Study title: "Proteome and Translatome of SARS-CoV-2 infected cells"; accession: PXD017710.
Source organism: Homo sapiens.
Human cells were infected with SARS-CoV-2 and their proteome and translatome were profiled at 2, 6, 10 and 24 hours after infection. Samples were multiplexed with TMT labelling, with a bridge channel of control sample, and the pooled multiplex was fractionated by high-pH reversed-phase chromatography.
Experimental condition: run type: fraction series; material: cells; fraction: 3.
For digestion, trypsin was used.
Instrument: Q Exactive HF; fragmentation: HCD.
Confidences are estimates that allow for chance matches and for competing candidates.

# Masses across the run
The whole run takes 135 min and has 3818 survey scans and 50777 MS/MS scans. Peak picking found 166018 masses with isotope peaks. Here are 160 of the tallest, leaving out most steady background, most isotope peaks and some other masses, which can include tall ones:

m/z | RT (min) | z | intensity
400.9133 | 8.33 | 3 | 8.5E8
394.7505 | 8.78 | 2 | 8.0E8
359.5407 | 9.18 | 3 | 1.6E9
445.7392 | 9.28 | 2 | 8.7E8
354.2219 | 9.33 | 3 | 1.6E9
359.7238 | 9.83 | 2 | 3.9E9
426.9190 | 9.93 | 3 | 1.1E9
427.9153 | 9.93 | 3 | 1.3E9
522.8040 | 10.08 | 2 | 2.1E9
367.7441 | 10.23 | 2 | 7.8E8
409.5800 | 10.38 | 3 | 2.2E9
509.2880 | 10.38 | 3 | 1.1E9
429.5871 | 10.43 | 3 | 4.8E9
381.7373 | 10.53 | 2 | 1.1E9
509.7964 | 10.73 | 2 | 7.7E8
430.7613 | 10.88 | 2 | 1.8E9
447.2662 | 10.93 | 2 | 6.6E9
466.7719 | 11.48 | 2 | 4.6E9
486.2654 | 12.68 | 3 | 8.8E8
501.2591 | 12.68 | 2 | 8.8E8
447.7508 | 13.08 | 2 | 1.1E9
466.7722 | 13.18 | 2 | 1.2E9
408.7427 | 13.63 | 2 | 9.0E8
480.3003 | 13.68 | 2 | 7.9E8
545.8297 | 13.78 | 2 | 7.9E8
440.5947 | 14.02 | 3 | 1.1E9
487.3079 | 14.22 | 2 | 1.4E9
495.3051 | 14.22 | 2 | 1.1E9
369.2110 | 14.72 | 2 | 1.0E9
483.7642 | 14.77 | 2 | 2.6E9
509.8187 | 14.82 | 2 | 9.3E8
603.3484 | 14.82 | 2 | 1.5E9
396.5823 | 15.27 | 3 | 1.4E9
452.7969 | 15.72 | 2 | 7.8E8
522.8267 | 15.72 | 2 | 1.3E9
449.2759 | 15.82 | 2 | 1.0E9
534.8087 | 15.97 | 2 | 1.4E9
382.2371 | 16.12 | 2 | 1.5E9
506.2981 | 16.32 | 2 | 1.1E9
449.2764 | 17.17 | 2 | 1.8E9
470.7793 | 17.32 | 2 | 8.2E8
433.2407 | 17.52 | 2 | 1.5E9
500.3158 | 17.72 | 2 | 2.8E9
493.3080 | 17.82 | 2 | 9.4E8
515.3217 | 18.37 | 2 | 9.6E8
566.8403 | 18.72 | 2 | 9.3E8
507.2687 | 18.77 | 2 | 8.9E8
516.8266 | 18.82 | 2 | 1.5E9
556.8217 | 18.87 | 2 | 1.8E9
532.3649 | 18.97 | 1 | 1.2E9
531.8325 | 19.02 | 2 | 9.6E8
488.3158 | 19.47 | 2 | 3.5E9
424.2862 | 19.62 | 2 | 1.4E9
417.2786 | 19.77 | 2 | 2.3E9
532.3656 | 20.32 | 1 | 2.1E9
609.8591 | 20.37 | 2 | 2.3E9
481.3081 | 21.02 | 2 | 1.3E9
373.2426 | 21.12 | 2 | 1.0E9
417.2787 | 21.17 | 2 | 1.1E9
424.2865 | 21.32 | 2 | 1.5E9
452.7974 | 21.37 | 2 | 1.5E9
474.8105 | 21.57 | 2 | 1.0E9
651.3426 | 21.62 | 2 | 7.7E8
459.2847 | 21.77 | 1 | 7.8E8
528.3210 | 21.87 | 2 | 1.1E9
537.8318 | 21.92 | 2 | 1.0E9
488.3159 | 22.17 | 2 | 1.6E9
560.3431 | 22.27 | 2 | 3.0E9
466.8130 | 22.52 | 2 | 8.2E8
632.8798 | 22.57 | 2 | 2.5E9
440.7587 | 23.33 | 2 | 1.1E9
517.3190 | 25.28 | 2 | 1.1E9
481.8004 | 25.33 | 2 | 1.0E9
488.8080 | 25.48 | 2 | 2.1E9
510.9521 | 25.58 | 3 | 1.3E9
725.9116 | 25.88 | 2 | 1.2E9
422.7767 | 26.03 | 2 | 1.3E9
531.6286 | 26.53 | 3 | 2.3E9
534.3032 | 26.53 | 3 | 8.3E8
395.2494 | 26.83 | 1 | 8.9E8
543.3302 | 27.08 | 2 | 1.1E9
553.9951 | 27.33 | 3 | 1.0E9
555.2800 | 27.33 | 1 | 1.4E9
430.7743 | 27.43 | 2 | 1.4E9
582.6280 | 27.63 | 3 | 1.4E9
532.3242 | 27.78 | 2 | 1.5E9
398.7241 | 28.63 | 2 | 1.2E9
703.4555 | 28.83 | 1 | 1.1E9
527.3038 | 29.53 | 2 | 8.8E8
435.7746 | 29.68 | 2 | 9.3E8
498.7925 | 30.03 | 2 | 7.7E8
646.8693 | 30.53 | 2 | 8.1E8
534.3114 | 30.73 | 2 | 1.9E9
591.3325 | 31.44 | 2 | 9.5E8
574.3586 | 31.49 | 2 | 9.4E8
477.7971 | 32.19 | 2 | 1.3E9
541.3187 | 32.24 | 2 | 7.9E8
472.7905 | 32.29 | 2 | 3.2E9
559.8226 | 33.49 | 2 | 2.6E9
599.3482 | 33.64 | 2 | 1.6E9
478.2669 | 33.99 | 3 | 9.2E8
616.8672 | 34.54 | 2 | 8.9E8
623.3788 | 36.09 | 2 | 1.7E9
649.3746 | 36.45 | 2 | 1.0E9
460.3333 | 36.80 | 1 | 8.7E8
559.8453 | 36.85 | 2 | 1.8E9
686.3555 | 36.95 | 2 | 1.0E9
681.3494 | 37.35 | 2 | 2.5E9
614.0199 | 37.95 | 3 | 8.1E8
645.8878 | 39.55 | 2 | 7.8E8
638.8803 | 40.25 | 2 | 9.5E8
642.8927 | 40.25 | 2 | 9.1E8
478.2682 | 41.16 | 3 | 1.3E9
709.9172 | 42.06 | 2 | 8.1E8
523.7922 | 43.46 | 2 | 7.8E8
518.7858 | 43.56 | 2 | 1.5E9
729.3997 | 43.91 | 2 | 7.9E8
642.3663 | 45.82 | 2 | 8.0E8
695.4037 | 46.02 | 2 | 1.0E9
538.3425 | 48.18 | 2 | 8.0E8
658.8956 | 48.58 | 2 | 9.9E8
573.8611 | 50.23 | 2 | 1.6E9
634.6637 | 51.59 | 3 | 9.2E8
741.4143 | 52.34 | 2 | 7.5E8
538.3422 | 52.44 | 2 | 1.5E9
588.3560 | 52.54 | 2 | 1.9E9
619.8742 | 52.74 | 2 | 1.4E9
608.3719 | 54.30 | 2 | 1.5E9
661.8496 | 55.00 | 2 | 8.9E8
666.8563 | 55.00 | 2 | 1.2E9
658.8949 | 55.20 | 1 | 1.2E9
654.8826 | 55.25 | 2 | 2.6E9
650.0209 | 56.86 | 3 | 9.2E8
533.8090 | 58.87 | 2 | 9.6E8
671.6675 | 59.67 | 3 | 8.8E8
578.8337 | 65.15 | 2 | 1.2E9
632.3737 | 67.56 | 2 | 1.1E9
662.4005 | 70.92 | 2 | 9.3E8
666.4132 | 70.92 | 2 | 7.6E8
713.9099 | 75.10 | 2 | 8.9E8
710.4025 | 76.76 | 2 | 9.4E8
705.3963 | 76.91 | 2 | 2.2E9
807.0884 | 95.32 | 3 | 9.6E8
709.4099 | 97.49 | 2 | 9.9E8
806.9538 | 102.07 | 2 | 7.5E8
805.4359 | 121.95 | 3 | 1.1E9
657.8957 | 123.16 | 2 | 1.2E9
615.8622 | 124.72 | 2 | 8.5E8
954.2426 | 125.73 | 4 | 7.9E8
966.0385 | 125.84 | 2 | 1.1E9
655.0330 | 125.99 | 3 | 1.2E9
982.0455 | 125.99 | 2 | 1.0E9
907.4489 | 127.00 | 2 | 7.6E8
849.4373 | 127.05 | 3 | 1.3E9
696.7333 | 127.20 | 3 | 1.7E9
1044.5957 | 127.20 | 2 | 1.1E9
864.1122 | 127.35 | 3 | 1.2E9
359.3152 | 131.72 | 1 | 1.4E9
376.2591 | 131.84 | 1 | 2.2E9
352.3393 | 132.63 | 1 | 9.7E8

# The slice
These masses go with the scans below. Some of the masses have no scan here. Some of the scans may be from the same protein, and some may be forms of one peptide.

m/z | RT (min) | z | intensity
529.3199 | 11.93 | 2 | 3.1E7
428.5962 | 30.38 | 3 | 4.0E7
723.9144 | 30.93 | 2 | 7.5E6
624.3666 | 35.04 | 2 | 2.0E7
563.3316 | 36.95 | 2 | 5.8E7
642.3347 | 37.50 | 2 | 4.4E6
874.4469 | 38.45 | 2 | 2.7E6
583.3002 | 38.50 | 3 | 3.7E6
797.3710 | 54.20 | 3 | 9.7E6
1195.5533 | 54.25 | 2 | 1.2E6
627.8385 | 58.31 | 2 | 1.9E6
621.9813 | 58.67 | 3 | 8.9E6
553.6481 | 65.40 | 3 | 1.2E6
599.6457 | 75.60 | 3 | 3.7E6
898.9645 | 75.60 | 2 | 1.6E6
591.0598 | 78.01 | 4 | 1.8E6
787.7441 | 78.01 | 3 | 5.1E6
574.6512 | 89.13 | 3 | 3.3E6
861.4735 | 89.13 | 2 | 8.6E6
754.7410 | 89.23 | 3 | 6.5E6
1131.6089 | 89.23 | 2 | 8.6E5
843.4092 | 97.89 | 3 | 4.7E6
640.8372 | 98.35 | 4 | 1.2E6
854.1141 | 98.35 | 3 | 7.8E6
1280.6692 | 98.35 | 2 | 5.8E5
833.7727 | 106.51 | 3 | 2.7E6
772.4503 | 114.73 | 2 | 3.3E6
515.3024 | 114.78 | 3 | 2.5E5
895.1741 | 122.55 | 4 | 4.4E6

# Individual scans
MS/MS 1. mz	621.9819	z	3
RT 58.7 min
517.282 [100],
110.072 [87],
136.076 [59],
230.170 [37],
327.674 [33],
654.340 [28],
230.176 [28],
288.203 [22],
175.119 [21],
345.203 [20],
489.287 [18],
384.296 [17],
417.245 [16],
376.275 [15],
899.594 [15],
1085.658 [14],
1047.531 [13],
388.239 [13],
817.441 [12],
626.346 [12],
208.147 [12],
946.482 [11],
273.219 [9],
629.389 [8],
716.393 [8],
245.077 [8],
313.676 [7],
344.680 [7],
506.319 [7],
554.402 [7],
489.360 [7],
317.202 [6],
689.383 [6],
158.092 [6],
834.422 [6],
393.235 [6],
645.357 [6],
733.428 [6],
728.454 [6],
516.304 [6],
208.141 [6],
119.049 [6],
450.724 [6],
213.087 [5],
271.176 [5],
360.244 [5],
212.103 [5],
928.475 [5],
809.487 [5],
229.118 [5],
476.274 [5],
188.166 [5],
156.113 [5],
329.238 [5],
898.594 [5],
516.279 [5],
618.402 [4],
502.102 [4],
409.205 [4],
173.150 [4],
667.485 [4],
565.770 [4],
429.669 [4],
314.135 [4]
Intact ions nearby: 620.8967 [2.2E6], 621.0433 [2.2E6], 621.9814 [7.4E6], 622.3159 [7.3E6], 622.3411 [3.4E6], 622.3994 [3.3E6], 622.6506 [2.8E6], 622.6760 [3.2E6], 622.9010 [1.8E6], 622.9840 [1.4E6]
Peptide candidates:
1. [TMT6plex]-SAEHYTETALDEIR	confident, 99%
From: SRSF protein kinase 1 (SRPK1, Q96SB4)
Fragment annotation: 110.07 -> imm(H) | 136.08 -> imm(Y) | 158.09 -> y1-NH3 | 175.12 -> y1 | 229.12 -> int(LD) | 230.17 -> tag ion | 245.08 -> int(DE) | 271.18 -> y2-NH3 | 288.20 -> y2 | 317.20 -> b1 | 327.67 -> b4++ | 360.24 -> a2 | 388.24 -> b2 | 409.21 -> b5++ | 417.25 -> y3 | 450.72 -> b6-H2O++ | 489.29 -> a3 | 517.28 -> b3 | 565.77 -> b8-H2O++ | 626.35 -> a4 | 645.36 -> y5 | 654.34 -> b4 | 716.39 -> y6 | 817.44 -> y7 | 928.48 -> y8-H2O | 946.48 -> y8 | 1047.53 -> y9

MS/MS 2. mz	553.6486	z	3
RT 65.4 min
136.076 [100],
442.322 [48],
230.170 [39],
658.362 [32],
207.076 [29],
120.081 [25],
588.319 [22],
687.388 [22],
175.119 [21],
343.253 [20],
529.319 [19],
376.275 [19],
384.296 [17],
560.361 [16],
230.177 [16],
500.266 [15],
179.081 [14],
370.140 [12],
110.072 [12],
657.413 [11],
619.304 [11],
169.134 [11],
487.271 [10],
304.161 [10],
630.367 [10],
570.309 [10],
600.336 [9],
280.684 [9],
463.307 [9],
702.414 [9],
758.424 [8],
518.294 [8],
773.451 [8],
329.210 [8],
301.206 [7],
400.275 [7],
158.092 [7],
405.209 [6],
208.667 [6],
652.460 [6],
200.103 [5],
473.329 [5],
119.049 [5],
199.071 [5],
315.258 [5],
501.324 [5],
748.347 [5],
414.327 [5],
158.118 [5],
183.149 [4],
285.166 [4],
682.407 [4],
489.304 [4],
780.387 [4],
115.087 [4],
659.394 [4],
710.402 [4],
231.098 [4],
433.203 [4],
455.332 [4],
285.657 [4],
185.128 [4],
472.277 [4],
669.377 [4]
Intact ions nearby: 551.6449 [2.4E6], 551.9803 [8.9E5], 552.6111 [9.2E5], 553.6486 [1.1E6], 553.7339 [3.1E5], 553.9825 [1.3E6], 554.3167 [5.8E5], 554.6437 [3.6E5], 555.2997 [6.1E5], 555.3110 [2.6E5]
Peptide candidates:
1. [TMT6plex]-QETVAQAALLTER	confident, 99%
From: Kinesin-like protein KIFC1 (KIFC1, Q9BW19)
Fragment annotation: 158.09 -> y1-NH3 | 175.12 -> y1 | 230.17 -> tag ion | 304.16 -> y2 | 405.21 -> y3 | 487.27 -> b2 | 518.29 -> y4 | 570.31 -> b3-H2O | 588.32 -> b3 | 659.39 -> a4 | 669.38 -> b4-H2O | 687.39 -> b4 | 702.41 -> y6 | 758.42 -> b5 | 773.45 -> y7

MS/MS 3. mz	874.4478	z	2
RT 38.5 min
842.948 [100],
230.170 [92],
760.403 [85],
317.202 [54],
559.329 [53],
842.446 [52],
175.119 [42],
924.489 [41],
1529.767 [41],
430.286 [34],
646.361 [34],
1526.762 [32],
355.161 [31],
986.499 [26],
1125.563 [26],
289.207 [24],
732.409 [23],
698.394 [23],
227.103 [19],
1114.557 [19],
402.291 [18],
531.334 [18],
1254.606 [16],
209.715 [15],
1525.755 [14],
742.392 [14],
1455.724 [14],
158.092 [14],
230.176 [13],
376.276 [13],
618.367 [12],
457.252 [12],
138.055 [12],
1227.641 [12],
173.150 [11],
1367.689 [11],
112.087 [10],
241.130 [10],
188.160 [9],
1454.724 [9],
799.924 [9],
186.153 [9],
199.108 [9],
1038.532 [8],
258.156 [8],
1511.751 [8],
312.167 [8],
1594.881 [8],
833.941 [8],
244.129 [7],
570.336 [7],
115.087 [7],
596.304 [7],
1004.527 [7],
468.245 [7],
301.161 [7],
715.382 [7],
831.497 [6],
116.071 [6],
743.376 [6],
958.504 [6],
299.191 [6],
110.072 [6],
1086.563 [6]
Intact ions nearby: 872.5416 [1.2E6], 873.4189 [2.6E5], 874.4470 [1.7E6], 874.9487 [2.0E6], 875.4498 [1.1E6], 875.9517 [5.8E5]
Peptide candidates:
1. [TMT6plex]-SLESNPEQLQAM[Oxidation]R	confident, 99%
From: Helicase MOV-10 (MOV10, Q9HCE1)
Fragment annotation: 112.09 -> imm(R-NH3) | 158.09 -> y1-NH3 | 175.12 -> y1 | 230.17 -> tag ion | 258.16 -> y2-CH4SO | 289.21 -> a1 | 317.20 -> b1 | 355.16 -> int(PEQ) | 402.29 -> a2 | 430.29 -> b2 | 457.25 -> y4-CH4SO | 468.25 -> int(PEQL) | 531.33 -> a3 | 559.33 -> b3 | 570.34 -> y5-CH4SO | 596.30 -> int(PEQLQ) | 618.37 -> a4 | 646.36 -> b4 | 698.39 -> y6-CH4SO | 732.41 -> a5 | 742.39 -> b5-H2O | 743.38 -> b5-NH3 | 760.40 -> b5 | 842.45 -> prec-CH4SO++ | 842.95 -> prec-CH4SO++ M+1 | 924.49 -> y8-CH4SO | 958.50 -> a7 | 986.50 -> b7 | 1038.53 -> y9-CH4SO | 1086.56 -> a8 | 1114.56 -> b8 | 1125.56 -> y10-CH4SO | 1227.64 -> b9 | 1254.61 -> y11-CH4SO | 1367.69 -> y12-CH4SO

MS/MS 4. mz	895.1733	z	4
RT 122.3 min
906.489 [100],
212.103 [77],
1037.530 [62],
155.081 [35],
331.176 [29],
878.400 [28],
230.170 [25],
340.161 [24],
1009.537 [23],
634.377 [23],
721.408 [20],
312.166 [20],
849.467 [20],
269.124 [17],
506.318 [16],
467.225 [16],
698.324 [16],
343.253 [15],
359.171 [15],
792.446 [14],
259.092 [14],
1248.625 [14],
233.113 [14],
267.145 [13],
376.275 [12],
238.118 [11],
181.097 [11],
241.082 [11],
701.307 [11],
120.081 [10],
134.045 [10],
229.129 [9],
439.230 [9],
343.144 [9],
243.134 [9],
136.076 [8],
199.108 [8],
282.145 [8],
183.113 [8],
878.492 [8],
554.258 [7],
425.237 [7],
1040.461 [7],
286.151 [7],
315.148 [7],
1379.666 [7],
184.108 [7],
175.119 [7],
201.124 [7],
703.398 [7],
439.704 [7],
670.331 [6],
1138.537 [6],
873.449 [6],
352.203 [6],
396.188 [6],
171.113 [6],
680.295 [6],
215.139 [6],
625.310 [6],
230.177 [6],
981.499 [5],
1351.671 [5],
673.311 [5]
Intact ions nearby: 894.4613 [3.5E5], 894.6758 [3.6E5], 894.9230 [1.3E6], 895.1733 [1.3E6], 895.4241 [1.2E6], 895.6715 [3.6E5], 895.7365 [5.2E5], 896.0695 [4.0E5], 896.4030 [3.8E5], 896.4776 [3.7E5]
Peptide candidates: unassigned

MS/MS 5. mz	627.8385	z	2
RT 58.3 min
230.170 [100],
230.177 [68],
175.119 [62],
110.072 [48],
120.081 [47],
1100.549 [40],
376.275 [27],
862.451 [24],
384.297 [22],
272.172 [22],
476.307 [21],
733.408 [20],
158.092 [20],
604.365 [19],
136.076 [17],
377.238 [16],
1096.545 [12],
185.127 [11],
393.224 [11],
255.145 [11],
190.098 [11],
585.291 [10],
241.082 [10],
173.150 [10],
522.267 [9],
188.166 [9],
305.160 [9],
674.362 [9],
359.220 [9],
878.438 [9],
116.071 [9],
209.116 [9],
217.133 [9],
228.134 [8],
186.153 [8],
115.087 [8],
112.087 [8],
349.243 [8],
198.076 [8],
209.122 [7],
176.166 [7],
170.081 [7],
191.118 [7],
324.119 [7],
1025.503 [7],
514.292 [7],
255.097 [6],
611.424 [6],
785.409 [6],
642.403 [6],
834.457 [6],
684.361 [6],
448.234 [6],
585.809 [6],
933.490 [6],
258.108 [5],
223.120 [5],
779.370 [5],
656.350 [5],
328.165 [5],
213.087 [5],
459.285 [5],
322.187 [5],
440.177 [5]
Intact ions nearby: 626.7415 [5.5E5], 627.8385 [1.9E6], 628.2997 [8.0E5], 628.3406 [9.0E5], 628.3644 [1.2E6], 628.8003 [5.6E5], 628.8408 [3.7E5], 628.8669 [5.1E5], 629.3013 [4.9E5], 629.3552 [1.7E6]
Peptide candidates:
1. [TMT6plex]-FVQEEAFR	confident, 99%
From: Centrosomal protein of 97 kDa (CEP97, Q8IW35)
Fragment annotation: 112.09 -> imm(R-NH3) | 120.08 -> imm(F) | 158.09 -> y1-NH3 | 175.12 -> y1 | 230.17 -> tag ion | 305.16 -> y2-NH3 | 322.19 -> y2 | 349.24 -> a1 | 377.24 -> b1 | 393.22 -> y3 | 476.31 -> b2 | 522.27 -> y4 | 604.37 -> b3 | 733.41 -> b4 | 779.37 -> y6 | 834.46 -> a5 | 862.45 -> b5 | 878.44 -> y7 | 933.49 -> b6

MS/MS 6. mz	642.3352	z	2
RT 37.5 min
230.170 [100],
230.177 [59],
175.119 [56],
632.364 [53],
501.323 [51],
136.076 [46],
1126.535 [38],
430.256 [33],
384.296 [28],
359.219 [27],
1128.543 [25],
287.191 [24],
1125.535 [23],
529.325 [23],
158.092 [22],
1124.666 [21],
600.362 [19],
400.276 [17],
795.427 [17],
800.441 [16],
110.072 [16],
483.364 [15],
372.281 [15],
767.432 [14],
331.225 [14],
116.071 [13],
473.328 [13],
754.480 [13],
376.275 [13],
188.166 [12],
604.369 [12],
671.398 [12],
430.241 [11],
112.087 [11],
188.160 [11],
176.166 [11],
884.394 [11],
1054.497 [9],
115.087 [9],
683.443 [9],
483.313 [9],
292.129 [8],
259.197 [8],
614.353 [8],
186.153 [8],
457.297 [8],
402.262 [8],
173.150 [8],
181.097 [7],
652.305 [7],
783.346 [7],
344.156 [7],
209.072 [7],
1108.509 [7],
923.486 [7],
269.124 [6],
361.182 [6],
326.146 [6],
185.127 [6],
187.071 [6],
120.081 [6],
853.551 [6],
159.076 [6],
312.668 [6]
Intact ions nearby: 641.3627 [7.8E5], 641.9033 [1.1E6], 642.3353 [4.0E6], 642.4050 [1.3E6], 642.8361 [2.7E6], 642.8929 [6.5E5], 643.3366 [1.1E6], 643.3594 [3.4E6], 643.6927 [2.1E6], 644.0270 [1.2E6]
Peptide candidates:
1. [TMT6plex]-GLTMYQGER	confident, 99%
From: Hephaestin (HEPH, Q9BQS7)
Fragment annotation: 112.09 -> imm(R-NH3) | 136.08 -> imm(Y) | 158.09 -> y1-NH3 | 175.12 -> y1 | 230.17 -> tag ion | 259.20 -> a1 | 287.19 -> b1 | 344.16 -> y3-NH3 | 361.18 -> y3 | 372.28 -> a2 | 400.28 -> b2 | 473.33 -> a3 | 483.31 -> b3-H2O | 501.32 -> b3 | 604.37 -> a4 | 614.35 -> b4-H2O | 632.36 -> b4 | 652.31 -> y5 | 767.43 -> a5 | 783.35 -> y6 | 795.43 -> b5 | 884.39 -> y7 | 923.49 -> b6

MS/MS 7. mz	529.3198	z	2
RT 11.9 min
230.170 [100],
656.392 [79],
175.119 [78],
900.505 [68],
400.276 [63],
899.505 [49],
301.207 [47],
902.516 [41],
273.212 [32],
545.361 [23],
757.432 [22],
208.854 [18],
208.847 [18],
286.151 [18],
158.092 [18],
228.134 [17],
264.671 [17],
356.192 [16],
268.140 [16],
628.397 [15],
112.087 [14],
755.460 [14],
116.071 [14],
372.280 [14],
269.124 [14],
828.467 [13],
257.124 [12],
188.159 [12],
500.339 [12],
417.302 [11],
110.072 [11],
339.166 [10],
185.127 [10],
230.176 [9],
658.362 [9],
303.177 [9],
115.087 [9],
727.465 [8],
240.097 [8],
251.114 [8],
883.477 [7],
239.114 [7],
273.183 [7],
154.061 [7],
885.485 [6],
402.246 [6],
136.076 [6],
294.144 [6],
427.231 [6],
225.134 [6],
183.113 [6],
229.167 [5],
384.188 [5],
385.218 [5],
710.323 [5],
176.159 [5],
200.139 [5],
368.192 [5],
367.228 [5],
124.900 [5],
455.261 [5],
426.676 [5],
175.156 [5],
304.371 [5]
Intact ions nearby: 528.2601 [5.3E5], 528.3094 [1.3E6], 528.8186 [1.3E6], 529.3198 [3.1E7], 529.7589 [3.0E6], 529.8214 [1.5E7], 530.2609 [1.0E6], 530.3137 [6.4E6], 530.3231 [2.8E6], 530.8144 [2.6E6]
Peptide candidates:
1. [TMT6plex]-AVQQVQR	fairly confident, 95%
From: Proteasome maturation protein (POMP, Q9Y244)
Fragment annotation: 112.09 -> imm(R-NH3) | 158.09 -> y1-NH3 | 175.12 -> y1 | 230.17 -> tag ion | 273.21 -> a1 | 286.15 -> y2-NH3 | 301.21 -> b1 | 303.18 -> y2 | 356.19 -> int(VQQ) | 372.28 -> a2 | 385.22 -> y3-NH3 | 400.28 -> b2 | 402.25 -> y3 | 455.26 -> int(VQQV) | 500.34 -> a3 | 628.40 -> a4 | 656.39 -> b4 | 658.36 -> y5 | 727.47 -> a5 | 755.46 -> b5 | 757.43 -> y6

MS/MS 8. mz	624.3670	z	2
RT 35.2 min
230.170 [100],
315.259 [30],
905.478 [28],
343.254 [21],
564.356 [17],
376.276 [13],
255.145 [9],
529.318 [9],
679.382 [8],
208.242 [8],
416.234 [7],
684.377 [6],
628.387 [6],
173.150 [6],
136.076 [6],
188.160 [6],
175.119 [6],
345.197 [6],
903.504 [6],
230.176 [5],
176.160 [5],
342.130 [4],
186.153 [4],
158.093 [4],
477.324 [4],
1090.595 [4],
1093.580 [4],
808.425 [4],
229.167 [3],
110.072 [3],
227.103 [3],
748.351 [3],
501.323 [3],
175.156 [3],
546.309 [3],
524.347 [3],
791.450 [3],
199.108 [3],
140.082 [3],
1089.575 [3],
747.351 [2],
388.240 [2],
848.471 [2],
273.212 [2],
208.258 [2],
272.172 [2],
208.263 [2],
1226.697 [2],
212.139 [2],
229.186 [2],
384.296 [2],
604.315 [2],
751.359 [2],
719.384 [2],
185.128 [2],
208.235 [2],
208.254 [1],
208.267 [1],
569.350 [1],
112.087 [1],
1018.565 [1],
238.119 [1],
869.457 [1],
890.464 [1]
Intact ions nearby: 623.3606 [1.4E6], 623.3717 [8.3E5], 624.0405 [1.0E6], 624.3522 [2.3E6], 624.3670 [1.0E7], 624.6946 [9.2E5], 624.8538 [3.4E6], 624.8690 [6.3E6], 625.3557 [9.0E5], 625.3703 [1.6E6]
Peptide candidates:
1. [TMT6plex]-LPEDSTK[TMT6plex]	confident, 99%
From: NudC domain-containing protein 1 (NUDCD1, Q96RS6)
Fragment annotation: 230.17 -> tag ion | 315.26 -> a1 | 342.13 -> int(PED) | 343.25 -> b1 | 376.28 -> y1 | 477.32 -> y2 | 564.36 -> y3 | 569.35 -> b3 | 679.38 -> y4 | 684.38 -> b4 | 808.43 -> y5 | 905.48 -> y6

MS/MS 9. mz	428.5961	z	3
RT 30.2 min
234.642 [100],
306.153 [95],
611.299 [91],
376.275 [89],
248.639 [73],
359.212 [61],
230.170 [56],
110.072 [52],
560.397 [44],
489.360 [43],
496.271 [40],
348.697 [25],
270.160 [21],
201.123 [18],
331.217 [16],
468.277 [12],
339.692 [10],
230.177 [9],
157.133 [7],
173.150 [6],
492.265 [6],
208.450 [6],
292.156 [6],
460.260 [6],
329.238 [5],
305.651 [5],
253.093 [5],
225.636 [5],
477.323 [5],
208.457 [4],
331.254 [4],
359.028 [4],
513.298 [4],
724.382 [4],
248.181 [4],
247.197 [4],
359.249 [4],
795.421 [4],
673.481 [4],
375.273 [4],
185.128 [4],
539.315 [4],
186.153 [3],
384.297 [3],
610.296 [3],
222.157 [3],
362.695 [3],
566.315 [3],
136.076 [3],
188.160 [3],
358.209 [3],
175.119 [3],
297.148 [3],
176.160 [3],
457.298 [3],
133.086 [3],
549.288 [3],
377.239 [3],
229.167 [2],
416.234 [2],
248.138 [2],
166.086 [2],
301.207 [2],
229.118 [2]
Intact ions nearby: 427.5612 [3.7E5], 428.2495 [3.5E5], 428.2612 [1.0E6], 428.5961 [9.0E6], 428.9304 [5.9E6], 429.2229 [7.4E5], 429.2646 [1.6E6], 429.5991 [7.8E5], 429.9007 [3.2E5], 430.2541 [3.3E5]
Peptide candidates:
1. [TMT6plex]-EHDIAIK[TMT6plex]	confident, 99%
From: Cell division cycle protein 27 homolog (CDC27, P30260)
Fragment annotation: 110.07 -> imm(H) | 157.13 -> int(IA-CO) | 185.13 -> int(IA) | 201.12 -> int(DI-CO) | 229.12 -> int(DI) | 230.17 -> tag ion | 248.64 -> b2++ | 253.09 -> int(HD) | 297.15 -> b3-H2O++ | 306.15 -> b3++ | 331.22 -> a1 | 359.21 -> b1 | 359.25 -> y1-NH3 | 362.70 -> b4++ | 376.28 -> y1 | 468.28 -> a2 | 489.36 -> y2 | 496.27 -> b2 | 560.40 -> y3 | 611.30 -> b3 | 673.48 -> y4 | 724.38 -> b4 | 795.42 -> b5

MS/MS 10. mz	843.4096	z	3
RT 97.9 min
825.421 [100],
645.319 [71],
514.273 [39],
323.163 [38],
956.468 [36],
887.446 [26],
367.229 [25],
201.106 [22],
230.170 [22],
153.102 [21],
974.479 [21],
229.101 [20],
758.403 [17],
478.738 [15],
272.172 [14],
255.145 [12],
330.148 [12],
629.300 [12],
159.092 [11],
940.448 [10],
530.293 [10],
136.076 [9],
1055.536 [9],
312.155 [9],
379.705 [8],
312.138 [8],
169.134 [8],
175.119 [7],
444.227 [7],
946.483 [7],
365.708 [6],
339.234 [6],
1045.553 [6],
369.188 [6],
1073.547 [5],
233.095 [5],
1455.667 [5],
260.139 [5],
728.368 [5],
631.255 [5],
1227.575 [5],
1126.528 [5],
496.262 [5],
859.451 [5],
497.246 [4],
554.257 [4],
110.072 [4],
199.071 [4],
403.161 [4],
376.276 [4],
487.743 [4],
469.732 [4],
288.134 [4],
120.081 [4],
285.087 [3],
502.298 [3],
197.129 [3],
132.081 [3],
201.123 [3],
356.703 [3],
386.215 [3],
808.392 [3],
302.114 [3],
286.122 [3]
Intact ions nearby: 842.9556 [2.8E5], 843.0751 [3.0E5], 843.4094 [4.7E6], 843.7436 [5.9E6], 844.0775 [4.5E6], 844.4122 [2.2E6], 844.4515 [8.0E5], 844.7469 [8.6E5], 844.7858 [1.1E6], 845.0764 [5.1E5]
Peptide candidates:
1. [TMT6plex]-HYDLESVPMTWDPVDQNPR	confident, 99%
From: Helicase MOV-10 (MOV10, Q9HCE1)
Fragment annotation: 110.07 -> imm(H) | 136.08 -> imm(Y) | 159.09 -> imm(W) | 169.13 -> int(VP-CO) | 175.12 -> y1 | 197.13 -> int(VP) | 201.11 -> int(PM-CO) | 229.10 -> int(PM) | 230.17 -> tag ion | 233.10 -> int(MT) | 255.15 -> y2-NH3 | 260.14 -> int(TW-CO) | 272.17 -> y2 | 288.13 -> int(TW) | 302.11 -> int(WD) | 312.14 -> int(PMT-H2O) | 312.16 -> int(DPV) | 323.16 -> b3++ | 330.15 -> int(PMT) | 339.23 -> a1 | 367.23 -> b1 | 369.19 -> y3-NH3 | 379.71 -> b4++ | 386.22 -> y3 | 403.16 -> int(TWD) | 444.23 -> b5++ | 478.74 -> b6-H2O++ | 487.74 -> b6++ | 496.26 -> y4-H2O | 497.25 -> y4-NH3 | 502.30 -> a2 | 514.27 -> y4 | 530.29 -> b2 | 554.26 -> int(PVDQN) | 629.30 -> y5 | 631.26 -> int(PMTWD) | 645.32 -> b3 | 728.37 -> y6 | 758.40 -> b4 | 808.39 -> y7-NH3 | 825.42 -> y7 | 859.45 -> a5 | 887.45 -> b5 | 940.45 -> y8 | 946.48 -> a6 | 956.47 -> b6-H2O | 974.48 -> b6 | 1045.55 -> a7 | 1055.54 -> b7-H2O | 1073.55 -> b7 | 1126.53 -> y9 | 1227.58 -> y10 | 1455.67 -> y12

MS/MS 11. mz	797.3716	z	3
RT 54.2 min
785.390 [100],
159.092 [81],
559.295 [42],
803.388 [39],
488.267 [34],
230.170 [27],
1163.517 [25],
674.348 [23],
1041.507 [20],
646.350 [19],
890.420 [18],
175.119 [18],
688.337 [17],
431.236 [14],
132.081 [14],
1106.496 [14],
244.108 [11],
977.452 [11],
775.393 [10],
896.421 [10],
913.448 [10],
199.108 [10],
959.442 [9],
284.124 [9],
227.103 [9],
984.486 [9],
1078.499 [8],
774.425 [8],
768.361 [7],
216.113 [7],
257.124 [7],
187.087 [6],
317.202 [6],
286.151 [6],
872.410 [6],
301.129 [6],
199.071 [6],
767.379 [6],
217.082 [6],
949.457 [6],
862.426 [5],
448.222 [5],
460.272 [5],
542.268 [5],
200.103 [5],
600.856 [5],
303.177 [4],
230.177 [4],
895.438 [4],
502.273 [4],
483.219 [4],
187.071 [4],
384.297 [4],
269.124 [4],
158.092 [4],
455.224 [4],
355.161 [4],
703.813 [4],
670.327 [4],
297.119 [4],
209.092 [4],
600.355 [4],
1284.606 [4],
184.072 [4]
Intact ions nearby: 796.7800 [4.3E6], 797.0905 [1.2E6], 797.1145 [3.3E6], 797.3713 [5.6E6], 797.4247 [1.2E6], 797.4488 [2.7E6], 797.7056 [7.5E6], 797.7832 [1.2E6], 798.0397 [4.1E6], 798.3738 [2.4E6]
Peptide candidates:
1. [TMT6plex]-SGNWESSEGWGAQPEGAGAQR	confident, 99%
From: Sorting nexin-9 (SNX9, Q9Y5X1)
Fragment annotation: 158.09 -> y1-NH3 | 159.09 -> imm(W) | 175.12 -> y1 | 187.07 -> int(EG) | 199.07 -> int(ES-H2O) | 199.11 -> int(PE-CO) | 200.10 -> int(AQ) | 209.09 -> int(PE-H2O) | 216.11 -> int(GW-CO) | 217.08 -> int(ES) | 227.10 -> int(PE) | 230.17 -> tag ion | 244.11 -> int(GW) | 257.12 -> int(GAQ) | 284.12 -> int(PEG) | 286.15 -> y2-NH3 | 301.13 -> int(NW) | 303.18 -> y2 | 317.20 -> b1 | 355.16 -> int(QPE) | 431.24 -> y4 | 448.22 -> y9-H2O++ | 460.27 -> a3 | 483.22 -> int(PEGAGA) | 488.27 -> b3 | 502.27 -> y5 | 542.27 -> y6-NH3 | 559.30 -> y6 | 646.35 -> a4 | 670.33 -> y7-H2O | 674.35 -> b4 | 688.34 -> y7 | 767.38 -> y8-H2O | 768.36 -> y8-NH3 | 775.39 -> a5 | 785.39 -> y8 | 803.39 -> b5 | 862.43 -> a6 | 872.41 -> b6-H2O | 890.42 -> b6 | 895.44 -> y9-H2O | 896.42 -> y9-NH3 | 913.45 -> y9 | 949.46 -> a7 | 959.44 -> b7-H2O | 977.45 -> b7 | 984.49 -> y10 | 1041.51 -> y11 | 1078.50 -> a8 | 1106.50 -> b8 | 1163.52 -> b9 | 1284.61 -> y13

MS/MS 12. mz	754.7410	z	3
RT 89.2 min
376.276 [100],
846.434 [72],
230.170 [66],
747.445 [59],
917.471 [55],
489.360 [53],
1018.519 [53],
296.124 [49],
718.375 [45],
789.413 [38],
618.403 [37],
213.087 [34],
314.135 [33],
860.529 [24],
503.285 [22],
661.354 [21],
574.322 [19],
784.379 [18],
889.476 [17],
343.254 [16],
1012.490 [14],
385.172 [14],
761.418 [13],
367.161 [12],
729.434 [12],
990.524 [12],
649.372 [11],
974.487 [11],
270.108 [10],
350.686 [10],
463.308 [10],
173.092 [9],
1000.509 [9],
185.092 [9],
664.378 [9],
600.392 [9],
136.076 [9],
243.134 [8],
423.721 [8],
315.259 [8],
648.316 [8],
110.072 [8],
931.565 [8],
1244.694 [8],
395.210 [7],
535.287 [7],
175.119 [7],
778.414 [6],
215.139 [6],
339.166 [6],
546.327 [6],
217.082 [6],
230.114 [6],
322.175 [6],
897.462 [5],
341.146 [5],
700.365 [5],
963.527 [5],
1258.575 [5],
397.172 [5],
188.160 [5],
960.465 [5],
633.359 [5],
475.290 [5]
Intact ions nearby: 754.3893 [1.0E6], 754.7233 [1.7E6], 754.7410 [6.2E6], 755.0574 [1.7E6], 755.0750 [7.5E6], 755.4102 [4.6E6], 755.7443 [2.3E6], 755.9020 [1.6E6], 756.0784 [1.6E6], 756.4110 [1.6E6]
Peptide candidates:
1. [TMT6plex]-LC[Carbamidomethyl]ASGAGATPDTAIEEIK[TMT6plex]	confident, 99%
From: Cytosolic Fe-S cluster assembly factor NUBP1 (NUBP1, P53384)
Fragment annotation: 173.09 -> int(AT) | 185.09 -> int(PD-CO) | 213.09 -> int(PD) | 215.14 -> int(IE-CO) | 217.08 -> int(DT) | 230.11 -> int(GAT) | 230.17 -> tag ion | 243.13 -> int(IE) | 296.12 -> int(TPD-H2O) | 314.14 -> int(TPD) | 315.26 -> a1 | 343.25 -> b1 | 376.28 -> y1 | 385.17 -> int(ATPD) | 475.29 -> a2 | 489.36 -> y2 | 503.29 -> b2 | 546.33 -> a3 | 574.32 -> b3 | 600.39 -> y3-H2O | 618.40 -> y3 | 633.36 -> a4 | 661.35 -> b4 | 700.37 -> b5-H2O | 718.38 -> b5 | 729.43 -> y4-H2O | 747.45 -> y4 | 761.42 -> a6 | 789.41 -> b6 | 846.43 -> b7 | 860.53 -> y5 | 889.48 -> a8 | 917.47 -> b8 | 931.57 -> y6 | 990.52 -> a9 | 1000.51 -> b9-H2O | 1018.52 -> b9 | 1244.69 -> y9

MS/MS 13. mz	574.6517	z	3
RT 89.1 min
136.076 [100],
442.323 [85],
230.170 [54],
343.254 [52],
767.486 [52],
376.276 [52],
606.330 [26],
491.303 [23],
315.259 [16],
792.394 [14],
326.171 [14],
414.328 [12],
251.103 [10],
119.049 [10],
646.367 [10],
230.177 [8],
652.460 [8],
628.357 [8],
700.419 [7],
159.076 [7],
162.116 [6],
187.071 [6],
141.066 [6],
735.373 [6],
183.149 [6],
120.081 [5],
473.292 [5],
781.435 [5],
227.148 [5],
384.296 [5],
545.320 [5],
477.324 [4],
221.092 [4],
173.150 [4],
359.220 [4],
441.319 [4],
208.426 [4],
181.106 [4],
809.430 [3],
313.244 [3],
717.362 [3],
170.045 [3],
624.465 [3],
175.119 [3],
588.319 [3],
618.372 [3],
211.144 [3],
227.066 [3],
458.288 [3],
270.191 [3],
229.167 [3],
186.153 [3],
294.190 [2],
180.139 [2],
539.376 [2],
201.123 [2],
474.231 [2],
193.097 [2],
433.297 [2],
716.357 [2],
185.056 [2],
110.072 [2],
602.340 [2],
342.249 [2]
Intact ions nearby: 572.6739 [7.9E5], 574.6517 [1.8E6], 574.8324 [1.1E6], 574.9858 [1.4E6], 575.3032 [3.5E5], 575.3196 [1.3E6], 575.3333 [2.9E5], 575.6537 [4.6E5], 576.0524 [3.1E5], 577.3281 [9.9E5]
Peptide candidates:
1. [TMT6plex]-LVPLDYGEDDK[TMT6plex]	confident, 99%
From: RNA-binding protein 25 (RBM25, P49756)
Fragment annotation: 136.08 -> imm(Y) | 159.08 -> int(GE-CO) | 183.15 -> int(PL-CO) | 187.07 -> int(GE) | 193.10 -> int(YG-CO) | 211.14 -> int(PL) | 221.09 -> int(YG) | 230.17 -> tag ion | 315.26 -> a1 | 326.17 -> int(PLD) | 343.25 -> b1 | 376.28 -> y1 | 414.33 -> a2 | 442.32 -> b2 | 473.29 -> y2-H2O | 491.30 -> y2 | 539.38 -> b3 | 588.32 -> y3-H2O | 606.33 -> y3 | 624.47 -> a4 | 652.46 -> b4 | 717.36 -> y4-H2O | 735.37 -> y4 | 767.49 -> b5 | 792.39 -> y5

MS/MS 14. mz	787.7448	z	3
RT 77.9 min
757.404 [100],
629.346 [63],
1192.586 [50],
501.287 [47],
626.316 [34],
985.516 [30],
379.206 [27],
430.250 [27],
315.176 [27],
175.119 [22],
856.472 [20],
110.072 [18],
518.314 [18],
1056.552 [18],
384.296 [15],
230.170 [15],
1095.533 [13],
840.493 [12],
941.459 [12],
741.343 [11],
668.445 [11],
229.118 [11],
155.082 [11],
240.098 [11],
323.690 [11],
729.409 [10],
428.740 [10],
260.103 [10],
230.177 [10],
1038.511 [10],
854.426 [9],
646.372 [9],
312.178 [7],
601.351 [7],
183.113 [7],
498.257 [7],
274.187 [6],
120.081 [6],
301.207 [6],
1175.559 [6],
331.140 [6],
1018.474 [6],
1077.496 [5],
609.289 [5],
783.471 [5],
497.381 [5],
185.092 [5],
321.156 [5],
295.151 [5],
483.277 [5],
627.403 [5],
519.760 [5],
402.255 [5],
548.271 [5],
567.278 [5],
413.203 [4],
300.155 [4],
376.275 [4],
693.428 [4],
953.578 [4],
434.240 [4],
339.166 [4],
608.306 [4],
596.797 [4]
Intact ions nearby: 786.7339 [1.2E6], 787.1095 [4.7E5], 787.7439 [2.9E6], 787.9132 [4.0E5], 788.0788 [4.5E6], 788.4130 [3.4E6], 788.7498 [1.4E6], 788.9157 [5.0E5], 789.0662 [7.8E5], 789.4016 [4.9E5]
Peptide candidates:
1. [TMT6plex]-AEAQQVEALPGPSLDQWHR	confident, 99%
From: ADP-ribosylation factor-like protein 6-interacting protein 4 (ARL6IP4, Q66PJ3)
Fragment annotation: 110.07 -> imm(H) | 155.08 -> int(PG) | 175.12 -> y1 | 185.09 -> int(PS) | 229.12 -> int(VE) | 230.17 -> tag ion | 295.15 -> y2-NH3 | 300.16 -> int(VEA) | 301.21 -> b1 | 312.18 -> y2 | 339.17 -> int(PGPS) | 402.26 -> a2 | 413.20 -> int(PSLD) | 430.25 -> b2 | 483.28 -> b3-H2O | 498.26 -> y3 | 501.29 -> b3 | 519.76 -> y8++ | 548.27 -> y9++ | 567.28 -> int(PGPSLD) | 596.80 -> y10++ | 601.35 -> a4 | 608.31 -> y4-H2O | 609.29 -> y4-NH3 | 626.32 -> y4 | 629.35 -> b4 | 729.41 -> a5 | 741.34 -> y5 | 757.40 -> b5 | 854.43 -> y6 | 856.47 -> b6 | 941.46 -> y7 | 985.52 -> b7 | 1038.51 -> y8 | 1056.55 -> b8 | 1095.53 -> y9 | 1175.56 -> y10-NH3 | 1192.59 -> y10

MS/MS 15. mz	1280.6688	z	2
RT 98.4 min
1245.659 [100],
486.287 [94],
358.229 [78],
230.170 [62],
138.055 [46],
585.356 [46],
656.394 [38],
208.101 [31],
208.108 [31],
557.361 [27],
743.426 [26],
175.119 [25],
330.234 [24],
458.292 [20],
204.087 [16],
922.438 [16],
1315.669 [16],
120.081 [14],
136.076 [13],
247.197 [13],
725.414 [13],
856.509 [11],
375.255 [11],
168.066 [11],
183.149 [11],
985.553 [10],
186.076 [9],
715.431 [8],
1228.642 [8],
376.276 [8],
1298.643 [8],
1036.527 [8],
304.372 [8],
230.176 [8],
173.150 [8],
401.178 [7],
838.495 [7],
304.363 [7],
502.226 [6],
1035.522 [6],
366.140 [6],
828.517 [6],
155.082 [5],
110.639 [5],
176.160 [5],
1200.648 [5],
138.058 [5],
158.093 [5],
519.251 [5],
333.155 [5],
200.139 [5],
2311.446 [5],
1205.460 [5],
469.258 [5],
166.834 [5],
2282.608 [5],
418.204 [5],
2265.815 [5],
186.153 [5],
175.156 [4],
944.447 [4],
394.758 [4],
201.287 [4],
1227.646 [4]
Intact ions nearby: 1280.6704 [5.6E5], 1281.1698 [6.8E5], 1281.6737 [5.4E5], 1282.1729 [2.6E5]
Peptide candidates:
1. [TMT6plex]-QQVASLETNDPILGFQATNER	confident, 99%
From: NudC domain-containing protein 1 (NUDCD1, Q96RS6)
Fragment annotation: 120.08 -> imm(F) | 158.09 -> y1-NH3 | 175.12 -> y1 | 230.17 -> tag ion | 330.23 -> a1 | 333.16 -> int(GFQ) | 358.23 -> b1 | 401.18 -> y3-NH3 | 418.20 -> y3 | 458.29 -> a2 | 469.26 -> b2-NH3 | 486.29 -> b2 | 502.23 -> y4-NH3 | 519.25 -> y4 | 557.36 -> a3 | 585.36 -> b3 | 656.39 -> b4 | 715.43 -> a5 | 725.41 -> b5-H2O | 743.43 -> b5 | 828.52 -> a6 | 838.50 -> b6-H2O | 856.51 -> b6 | 922.44 -> y8 | 985.55 -> b7 | 1035.52 -> y9 | 1036.53 -> y9 M+1 | 1200.65 -> b9 | 1227.65 -> y11-H2O | 1228.64 -> y11-NH3 | 1245.66 -> y11 | 1298.64 -> b10-NH3 | 1315.67 -> b10

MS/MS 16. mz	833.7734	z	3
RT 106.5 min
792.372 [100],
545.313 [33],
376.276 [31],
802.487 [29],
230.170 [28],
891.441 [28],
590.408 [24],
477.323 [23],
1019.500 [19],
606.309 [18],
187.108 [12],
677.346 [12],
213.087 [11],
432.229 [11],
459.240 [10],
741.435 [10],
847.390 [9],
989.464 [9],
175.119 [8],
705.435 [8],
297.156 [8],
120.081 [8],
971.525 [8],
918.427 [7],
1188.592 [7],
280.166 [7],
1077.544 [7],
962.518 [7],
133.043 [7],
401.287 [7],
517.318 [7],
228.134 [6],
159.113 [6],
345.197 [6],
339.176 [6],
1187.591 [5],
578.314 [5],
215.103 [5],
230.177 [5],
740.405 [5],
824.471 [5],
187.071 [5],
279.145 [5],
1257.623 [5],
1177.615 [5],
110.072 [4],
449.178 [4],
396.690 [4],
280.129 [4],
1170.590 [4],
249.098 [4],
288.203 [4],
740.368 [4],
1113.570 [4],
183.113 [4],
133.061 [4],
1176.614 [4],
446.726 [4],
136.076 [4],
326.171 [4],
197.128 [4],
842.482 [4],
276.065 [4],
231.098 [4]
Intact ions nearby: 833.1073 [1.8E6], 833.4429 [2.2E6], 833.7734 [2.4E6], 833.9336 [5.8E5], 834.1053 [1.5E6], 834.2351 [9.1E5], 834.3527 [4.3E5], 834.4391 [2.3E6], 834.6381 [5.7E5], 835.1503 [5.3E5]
Peptide candidates:
1. [TMT6plex]-DSIPVTELSASGPFESHDLLR	confident, 99%
From: Proteasome maturation protein (POMP, Q9Y244)
Fragment annotation: 110.07 -> imm(H) | 120.08 -> imm(F) | 175.12 -> y1 | 230.17 -> tag ion | 288.20 -> y2 | 345.20 -> b1 | 401.29 -> y3 | 432.23 -> b2 | 517.32 -> a3 | 545.31 -> b3 | 740.41 -> y6 | 741.44 -> b5 | 824.47 -> b6-H2O | 842.48 -> b6 | 971.53 -> b7 | 1113.57 -> y9 | 1170.59 -> y10 | 1257.62 -> y11

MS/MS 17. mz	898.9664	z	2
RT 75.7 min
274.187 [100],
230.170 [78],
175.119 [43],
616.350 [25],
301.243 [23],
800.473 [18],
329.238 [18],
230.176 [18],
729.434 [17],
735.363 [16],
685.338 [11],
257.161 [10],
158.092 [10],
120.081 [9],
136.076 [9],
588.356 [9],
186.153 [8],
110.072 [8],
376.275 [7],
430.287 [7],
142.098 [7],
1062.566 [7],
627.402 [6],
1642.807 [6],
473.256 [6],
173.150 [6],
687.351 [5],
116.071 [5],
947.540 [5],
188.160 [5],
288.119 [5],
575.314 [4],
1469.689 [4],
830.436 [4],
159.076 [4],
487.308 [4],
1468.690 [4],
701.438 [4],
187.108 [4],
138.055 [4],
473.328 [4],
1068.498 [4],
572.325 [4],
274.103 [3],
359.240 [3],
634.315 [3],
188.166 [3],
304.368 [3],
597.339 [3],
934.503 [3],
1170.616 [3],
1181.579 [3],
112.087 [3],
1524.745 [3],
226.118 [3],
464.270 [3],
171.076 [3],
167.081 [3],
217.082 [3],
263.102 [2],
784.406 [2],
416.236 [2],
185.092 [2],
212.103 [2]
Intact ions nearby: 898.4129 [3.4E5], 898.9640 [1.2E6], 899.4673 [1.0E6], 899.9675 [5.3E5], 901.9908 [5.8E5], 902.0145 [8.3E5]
Peptide candidates:
1. [TMT6plex]-VTGELAFDTSSADVR	confident, 99%
From: Condensin-2 complex subunit G2 (NCAPG2, Q86XI2)
Fragment annotation: 112.09 -> imm(R-NH3) | 120.08 -> imm(F) | 158.09 -> y1-NH3 | 159.08 -> int(TG) | 175.12 -> y1 | 217.08 -> int(DT) | 230.17 -> tag ion | 257.16 -> y2-NH3 | 263.10 -> int(FD) | 274.10 -> int(SAD) | 274.19 -> y2 | 288.12 -> int(TGE) | 301.24 -> a1 | 329.24 -> b1 | 430.29 -> b2 | 487.31 -> b3 | 588.36 -> a4 | 616.35 -> b4 | 634.32 -> y6 | 701.44 -> a5 | 729.43 -> b5 | 735.36 -> y7 | 800.47 -> b6 | 947.54 -> b7 | 1062.57 -> b8 | 1068.50 -> y10 | 1181.58 -> y11 | 1468.69 -> y14 | 1469.69 -> y14 M+1

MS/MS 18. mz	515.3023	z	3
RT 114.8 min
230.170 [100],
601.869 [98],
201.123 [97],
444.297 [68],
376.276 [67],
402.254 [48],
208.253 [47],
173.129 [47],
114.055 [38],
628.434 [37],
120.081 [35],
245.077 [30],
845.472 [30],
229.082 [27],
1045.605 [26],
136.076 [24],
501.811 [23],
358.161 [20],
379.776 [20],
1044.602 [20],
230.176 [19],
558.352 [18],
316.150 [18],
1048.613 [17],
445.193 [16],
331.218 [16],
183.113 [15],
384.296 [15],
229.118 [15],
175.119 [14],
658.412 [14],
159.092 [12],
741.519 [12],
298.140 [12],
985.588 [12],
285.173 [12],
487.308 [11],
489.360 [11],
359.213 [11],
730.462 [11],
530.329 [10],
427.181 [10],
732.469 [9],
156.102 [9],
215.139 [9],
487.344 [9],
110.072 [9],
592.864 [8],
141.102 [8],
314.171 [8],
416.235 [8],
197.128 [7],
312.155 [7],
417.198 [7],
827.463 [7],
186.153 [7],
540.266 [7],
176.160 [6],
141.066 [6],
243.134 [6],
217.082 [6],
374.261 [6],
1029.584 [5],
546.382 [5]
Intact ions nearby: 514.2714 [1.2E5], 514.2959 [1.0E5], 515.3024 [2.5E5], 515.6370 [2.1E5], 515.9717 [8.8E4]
Peptide candidates:
1. [Acetyl]-ADISLDELIRK[TMT6plex]	fairly confident, 95%
From: Polymerase delta-interacting protein 3 (POLDIP3, Q9BY77)
Fragment annotation: 114.06 -> b1 | 229.08 -> b2 | 230.17 -> tag ion | 298.14 -> int(DIS-H2O) | 314.17 -> a3 | 316.15 -> int(DIS) | 358.16 -> int(LDE) | 376.28 -> y1 | 379.78 -> y4++ | 444.30 -> y5++ | 445.19 -> int(SLDE) | 501.81 -> y6++ | 558.35 -> y7++ | 592.86 -> y8-H2O++ | 601.87 -> y8++ | 628.43 -> y3-NH3 | 658.41 -> y9++ | 741.52 -> y4-NH3 | 985.59 -> y6-NH3

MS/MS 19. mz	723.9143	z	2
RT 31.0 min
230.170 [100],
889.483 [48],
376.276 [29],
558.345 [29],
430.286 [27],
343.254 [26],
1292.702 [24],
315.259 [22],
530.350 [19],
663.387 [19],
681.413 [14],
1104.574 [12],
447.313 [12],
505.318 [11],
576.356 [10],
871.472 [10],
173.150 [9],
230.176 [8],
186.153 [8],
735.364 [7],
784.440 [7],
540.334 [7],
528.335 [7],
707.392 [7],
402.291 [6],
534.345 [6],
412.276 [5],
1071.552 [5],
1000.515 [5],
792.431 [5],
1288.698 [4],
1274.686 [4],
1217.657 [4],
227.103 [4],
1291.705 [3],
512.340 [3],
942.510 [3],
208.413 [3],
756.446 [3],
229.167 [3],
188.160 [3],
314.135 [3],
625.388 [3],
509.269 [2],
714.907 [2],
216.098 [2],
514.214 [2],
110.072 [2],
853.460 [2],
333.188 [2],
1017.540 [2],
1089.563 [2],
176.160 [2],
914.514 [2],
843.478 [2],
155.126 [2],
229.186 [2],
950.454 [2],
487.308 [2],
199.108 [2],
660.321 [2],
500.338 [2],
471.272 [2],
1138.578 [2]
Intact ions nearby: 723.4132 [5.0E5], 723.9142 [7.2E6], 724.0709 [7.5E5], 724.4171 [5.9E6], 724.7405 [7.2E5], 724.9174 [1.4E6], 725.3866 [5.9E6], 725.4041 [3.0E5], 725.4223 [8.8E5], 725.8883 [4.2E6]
Peptide candidates:
1. [TMT6plex]-LSQPESAEK[TMT6plex]	confident, 99%
From: Apoptotic chromatin condensation inducer in the nucleus (ACIN1, Q9UKV3)
Fragment annotation: 199.11 -> int(PE-CO) | 216.10 -> int(SQ) | 227.10 -> int(PE) | 230.17 -> tag ion | 314.14 -> int(PES) | 315.26 -> a1 | 343.25 -> b1 | 376.28 -> y1 | 402.29 -> a2 | 412.28 -> b2-H2O | 430.29 -> b2 | 487.31 -> y2-H2O | 505.32 -> y2 | 509.27 -> y7++ | 514.21 -> int(PESAE) | 530.35 -> a3 | 540.33 -> b3-H2O | 558.35 -> b3 | 576.36 -> y3 | 663.39 -> y4 | 714.91 -> prec-H2O++ | 756.45 -> a5 | 784.44 -> b5 | 792.43 -> y5 | 843.48 -> a6 | 853.46 -> b6-H2O | 871.47 -> b6 | 889.48 -> y6 | 914.51 -> a7 | 942.51 -> b7 | 1000.52 -> y7-NH3 | 1017.54 -> y7 | 1071.55 -> b8 | 1104.57 -> y8

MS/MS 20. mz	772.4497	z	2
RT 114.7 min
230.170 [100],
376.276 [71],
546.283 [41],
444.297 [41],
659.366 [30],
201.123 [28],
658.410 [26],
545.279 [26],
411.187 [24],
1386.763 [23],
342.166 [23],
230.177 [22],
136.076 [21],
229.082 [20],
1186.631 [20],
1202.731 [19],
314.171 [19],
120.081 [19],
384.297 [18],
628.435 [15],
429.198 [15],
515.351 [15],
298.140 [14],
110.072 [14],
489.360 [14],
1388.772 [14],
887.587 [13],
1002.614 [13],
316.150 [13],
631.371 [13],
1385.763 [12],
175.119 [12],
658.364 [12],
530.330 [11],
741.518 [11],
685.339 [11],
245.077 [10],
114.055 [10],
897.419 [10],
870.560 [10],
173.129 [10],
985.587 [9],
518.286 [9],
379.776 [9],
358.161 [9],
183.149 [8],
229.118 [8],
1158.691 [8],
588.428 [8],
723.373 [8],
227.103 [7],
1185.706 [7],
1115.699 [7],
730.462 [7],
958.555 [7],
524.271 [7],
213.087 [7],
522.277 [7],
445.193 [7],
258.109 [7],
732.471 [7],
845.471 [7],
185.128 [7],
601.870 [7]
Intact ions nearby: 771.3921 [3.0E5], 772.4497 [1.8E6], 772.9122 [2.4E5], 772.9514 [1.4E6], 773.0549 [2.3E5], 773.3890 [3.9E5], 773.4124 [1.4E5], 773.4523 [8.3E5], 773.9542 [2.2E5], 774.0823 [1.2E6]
The same neutral mass as scan 18, at another charge and at about the same time. Shared peaks include scan 18's b1, b2, y1, y5++, y8++ and y9++.
Peptide candidates:
1. [Acetyl]-ADISLDELIRK[TMT6plex]	confident, 98%
From: Polymerase delta-interacting protein 3 (POLDIP3, Q9BY77)
Fragment annotation: 114.06 -> b1 | 229.08 -> b2 | 230.17 -> tag ion | 298.14 -> int(DIS-H2O) | 314.17 -> a3 | 316.15 -> int(DIS) | 342.17 -> b3 | 358.16 -> int(LDE) | 376.28 -> y1 | 411.19 -> b4-H2O | 429.20 -> b4 | 444.30 -> y5++ | 445.19 -> int(SLDE) | 515.35 -> y2-NH3 | 524.27 -> b5-H2O | 601.87 -> y8++ | 628.44 -> y3-NH3 | 658.41 -> y9++ | 741.52 -> y4-NH3 | 870.56 -> y5-NH3 | 887.59 -> y5 | 985.59 -> y6-NH3 | 1002.61 -> y6 | 1115.70 -> y7 | 1185.71 -> y8-NH3 | 1202.73 -> y8

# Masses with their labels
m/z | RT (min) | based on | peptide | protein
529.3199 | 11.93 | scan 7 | [TMT6plex]-AVQQVQR | POMP
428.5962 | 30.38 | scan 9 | [TMT6plex]-EHDIAIK[TMT6plex] | CDC27
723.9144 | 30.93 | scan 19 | [TMT6plex]-LSQPESAEK[TMT6plex] | ACIN1
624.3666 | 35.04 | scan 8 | [TMT6plex]-LPEDSTK[TMT6plex] | NUDCD1
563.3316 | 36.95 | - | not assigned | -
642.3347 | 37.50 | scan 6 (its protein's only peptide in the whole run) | [TMT6plex]-GLTMYQGER | HEPH (rests on one peptide)
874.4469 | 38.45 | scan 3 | [TMT6plex]-SLESNPEQLQAM[Oxidation]R | MOV10
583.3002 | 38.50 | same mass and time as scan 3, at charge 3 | [TMT6plex]-SLESNPEQLQAM[Oxidation]R | MOV10
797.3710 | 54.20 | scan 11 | [TMT6plex]-SGNWESSEGWGAQPEGAGAQR | SNX9
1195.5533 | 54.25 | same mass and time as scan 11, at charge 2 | [TMT6plex]-SGNWESSEGWGAQPEGAGAQR | SNX9
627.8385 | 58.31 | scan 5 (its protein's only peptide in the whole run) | [TMT6plex]-FVQEEAFR | CEP97 (rests on one peptide)
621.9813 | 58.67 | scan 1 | [TMT6plex]-SAEHYTETALDEIR | SRPK1
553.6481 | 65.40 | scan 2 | [TMT6plex]-QETVAQAALLTER | KIFC1
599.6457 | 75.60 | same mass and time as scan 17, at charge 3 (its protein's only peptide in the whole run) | [TMT6plex]-VTGELAFDTSSADVR | NCAPG2 (rests on one peptide)
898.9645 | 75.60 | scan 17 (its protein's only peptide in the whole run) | [TMT6plex]-VTGELAFDTSSADVR | NCAPG2 (rests on one peptide)
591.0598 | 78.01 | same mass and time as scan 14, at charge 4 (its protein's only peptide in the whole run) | [TMT6plex]-AEAQQVEALPGPSLDQWHR | ARL6IP4 (rests on one peptide)
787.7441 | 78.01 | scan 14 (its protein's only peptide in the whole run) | [TMT6plex]-AEAQQVEALPGPSLDQWHR | ARL6IP4 (rests on one peptide)
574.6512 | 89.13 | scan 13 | [TMT6plex]-LVPLDYGEDDK[TMT6plex] | RBM25
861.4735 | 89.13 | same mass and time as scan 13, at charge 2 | [TMT6plex]-LVPLDYGEDDK[TMT6plex] | RBM25
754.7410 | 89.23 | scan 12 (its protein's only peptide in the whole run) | [TMT6plex]-LC[Carbamidomethyl]ASGAGATPDTAIEEIK[TMT6plex] | NUBP1 (rests on one peptide)
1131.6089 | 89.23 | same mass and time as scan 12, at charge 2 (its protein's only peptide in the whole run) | [TMT6plex]-LC[Carbamidomethyl]ASGAGATPDTAIEEIK[TMT6plex] | NUBP1 (rests on one peptide)
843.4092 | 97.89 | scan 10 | [TMT6plex]-HYDLESVPMTWDPVDQNPR | MOV10
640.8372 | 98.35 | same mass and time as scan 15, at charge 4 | [TMT6plex]-QQVASLETNDPILGFQATNER | NUDCD1
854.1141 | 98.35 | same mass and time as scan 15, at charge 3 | [TMT6plex]-QQVASLETNDPILGFQATNER | NUDCD1
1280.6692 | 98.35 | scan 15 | [TMT6plex]-QQVASLETNDPILGFQATNER | NUDCD1
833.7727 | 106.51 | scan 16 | [TMT6plex]-DSIPVTELSASGPFESHDLLR | POMP
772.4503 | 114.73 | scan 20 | [Acetyl]-ADISLDELIRK[TMT6plex] | POLDIP3
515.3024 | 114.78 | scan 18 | [Acetyl]-ADISLDELIRK[TMT6plex] | POLDIP3
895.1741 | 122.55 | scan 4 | not assigned | -

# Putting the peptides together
- Scans 3 and 10: 2 peptides of Helicase MOV-10 (MOV10, Q9HCE1). These scans cover residues 357-375 and 496-508 of its 1003 residues.
- Scans 7 and 16: 2 peptides of Proteasome maturation protein (POMP, Q9Y244). These scans cover residues 12-32 and 85-91 of its 141 residues.
- Scans 8 and 15: 2 peptides of NudC domain-containing protein 1 (NUDCD1, Q96RS6). These scans cover residues 293-299 and 545-565 of its 583 residues.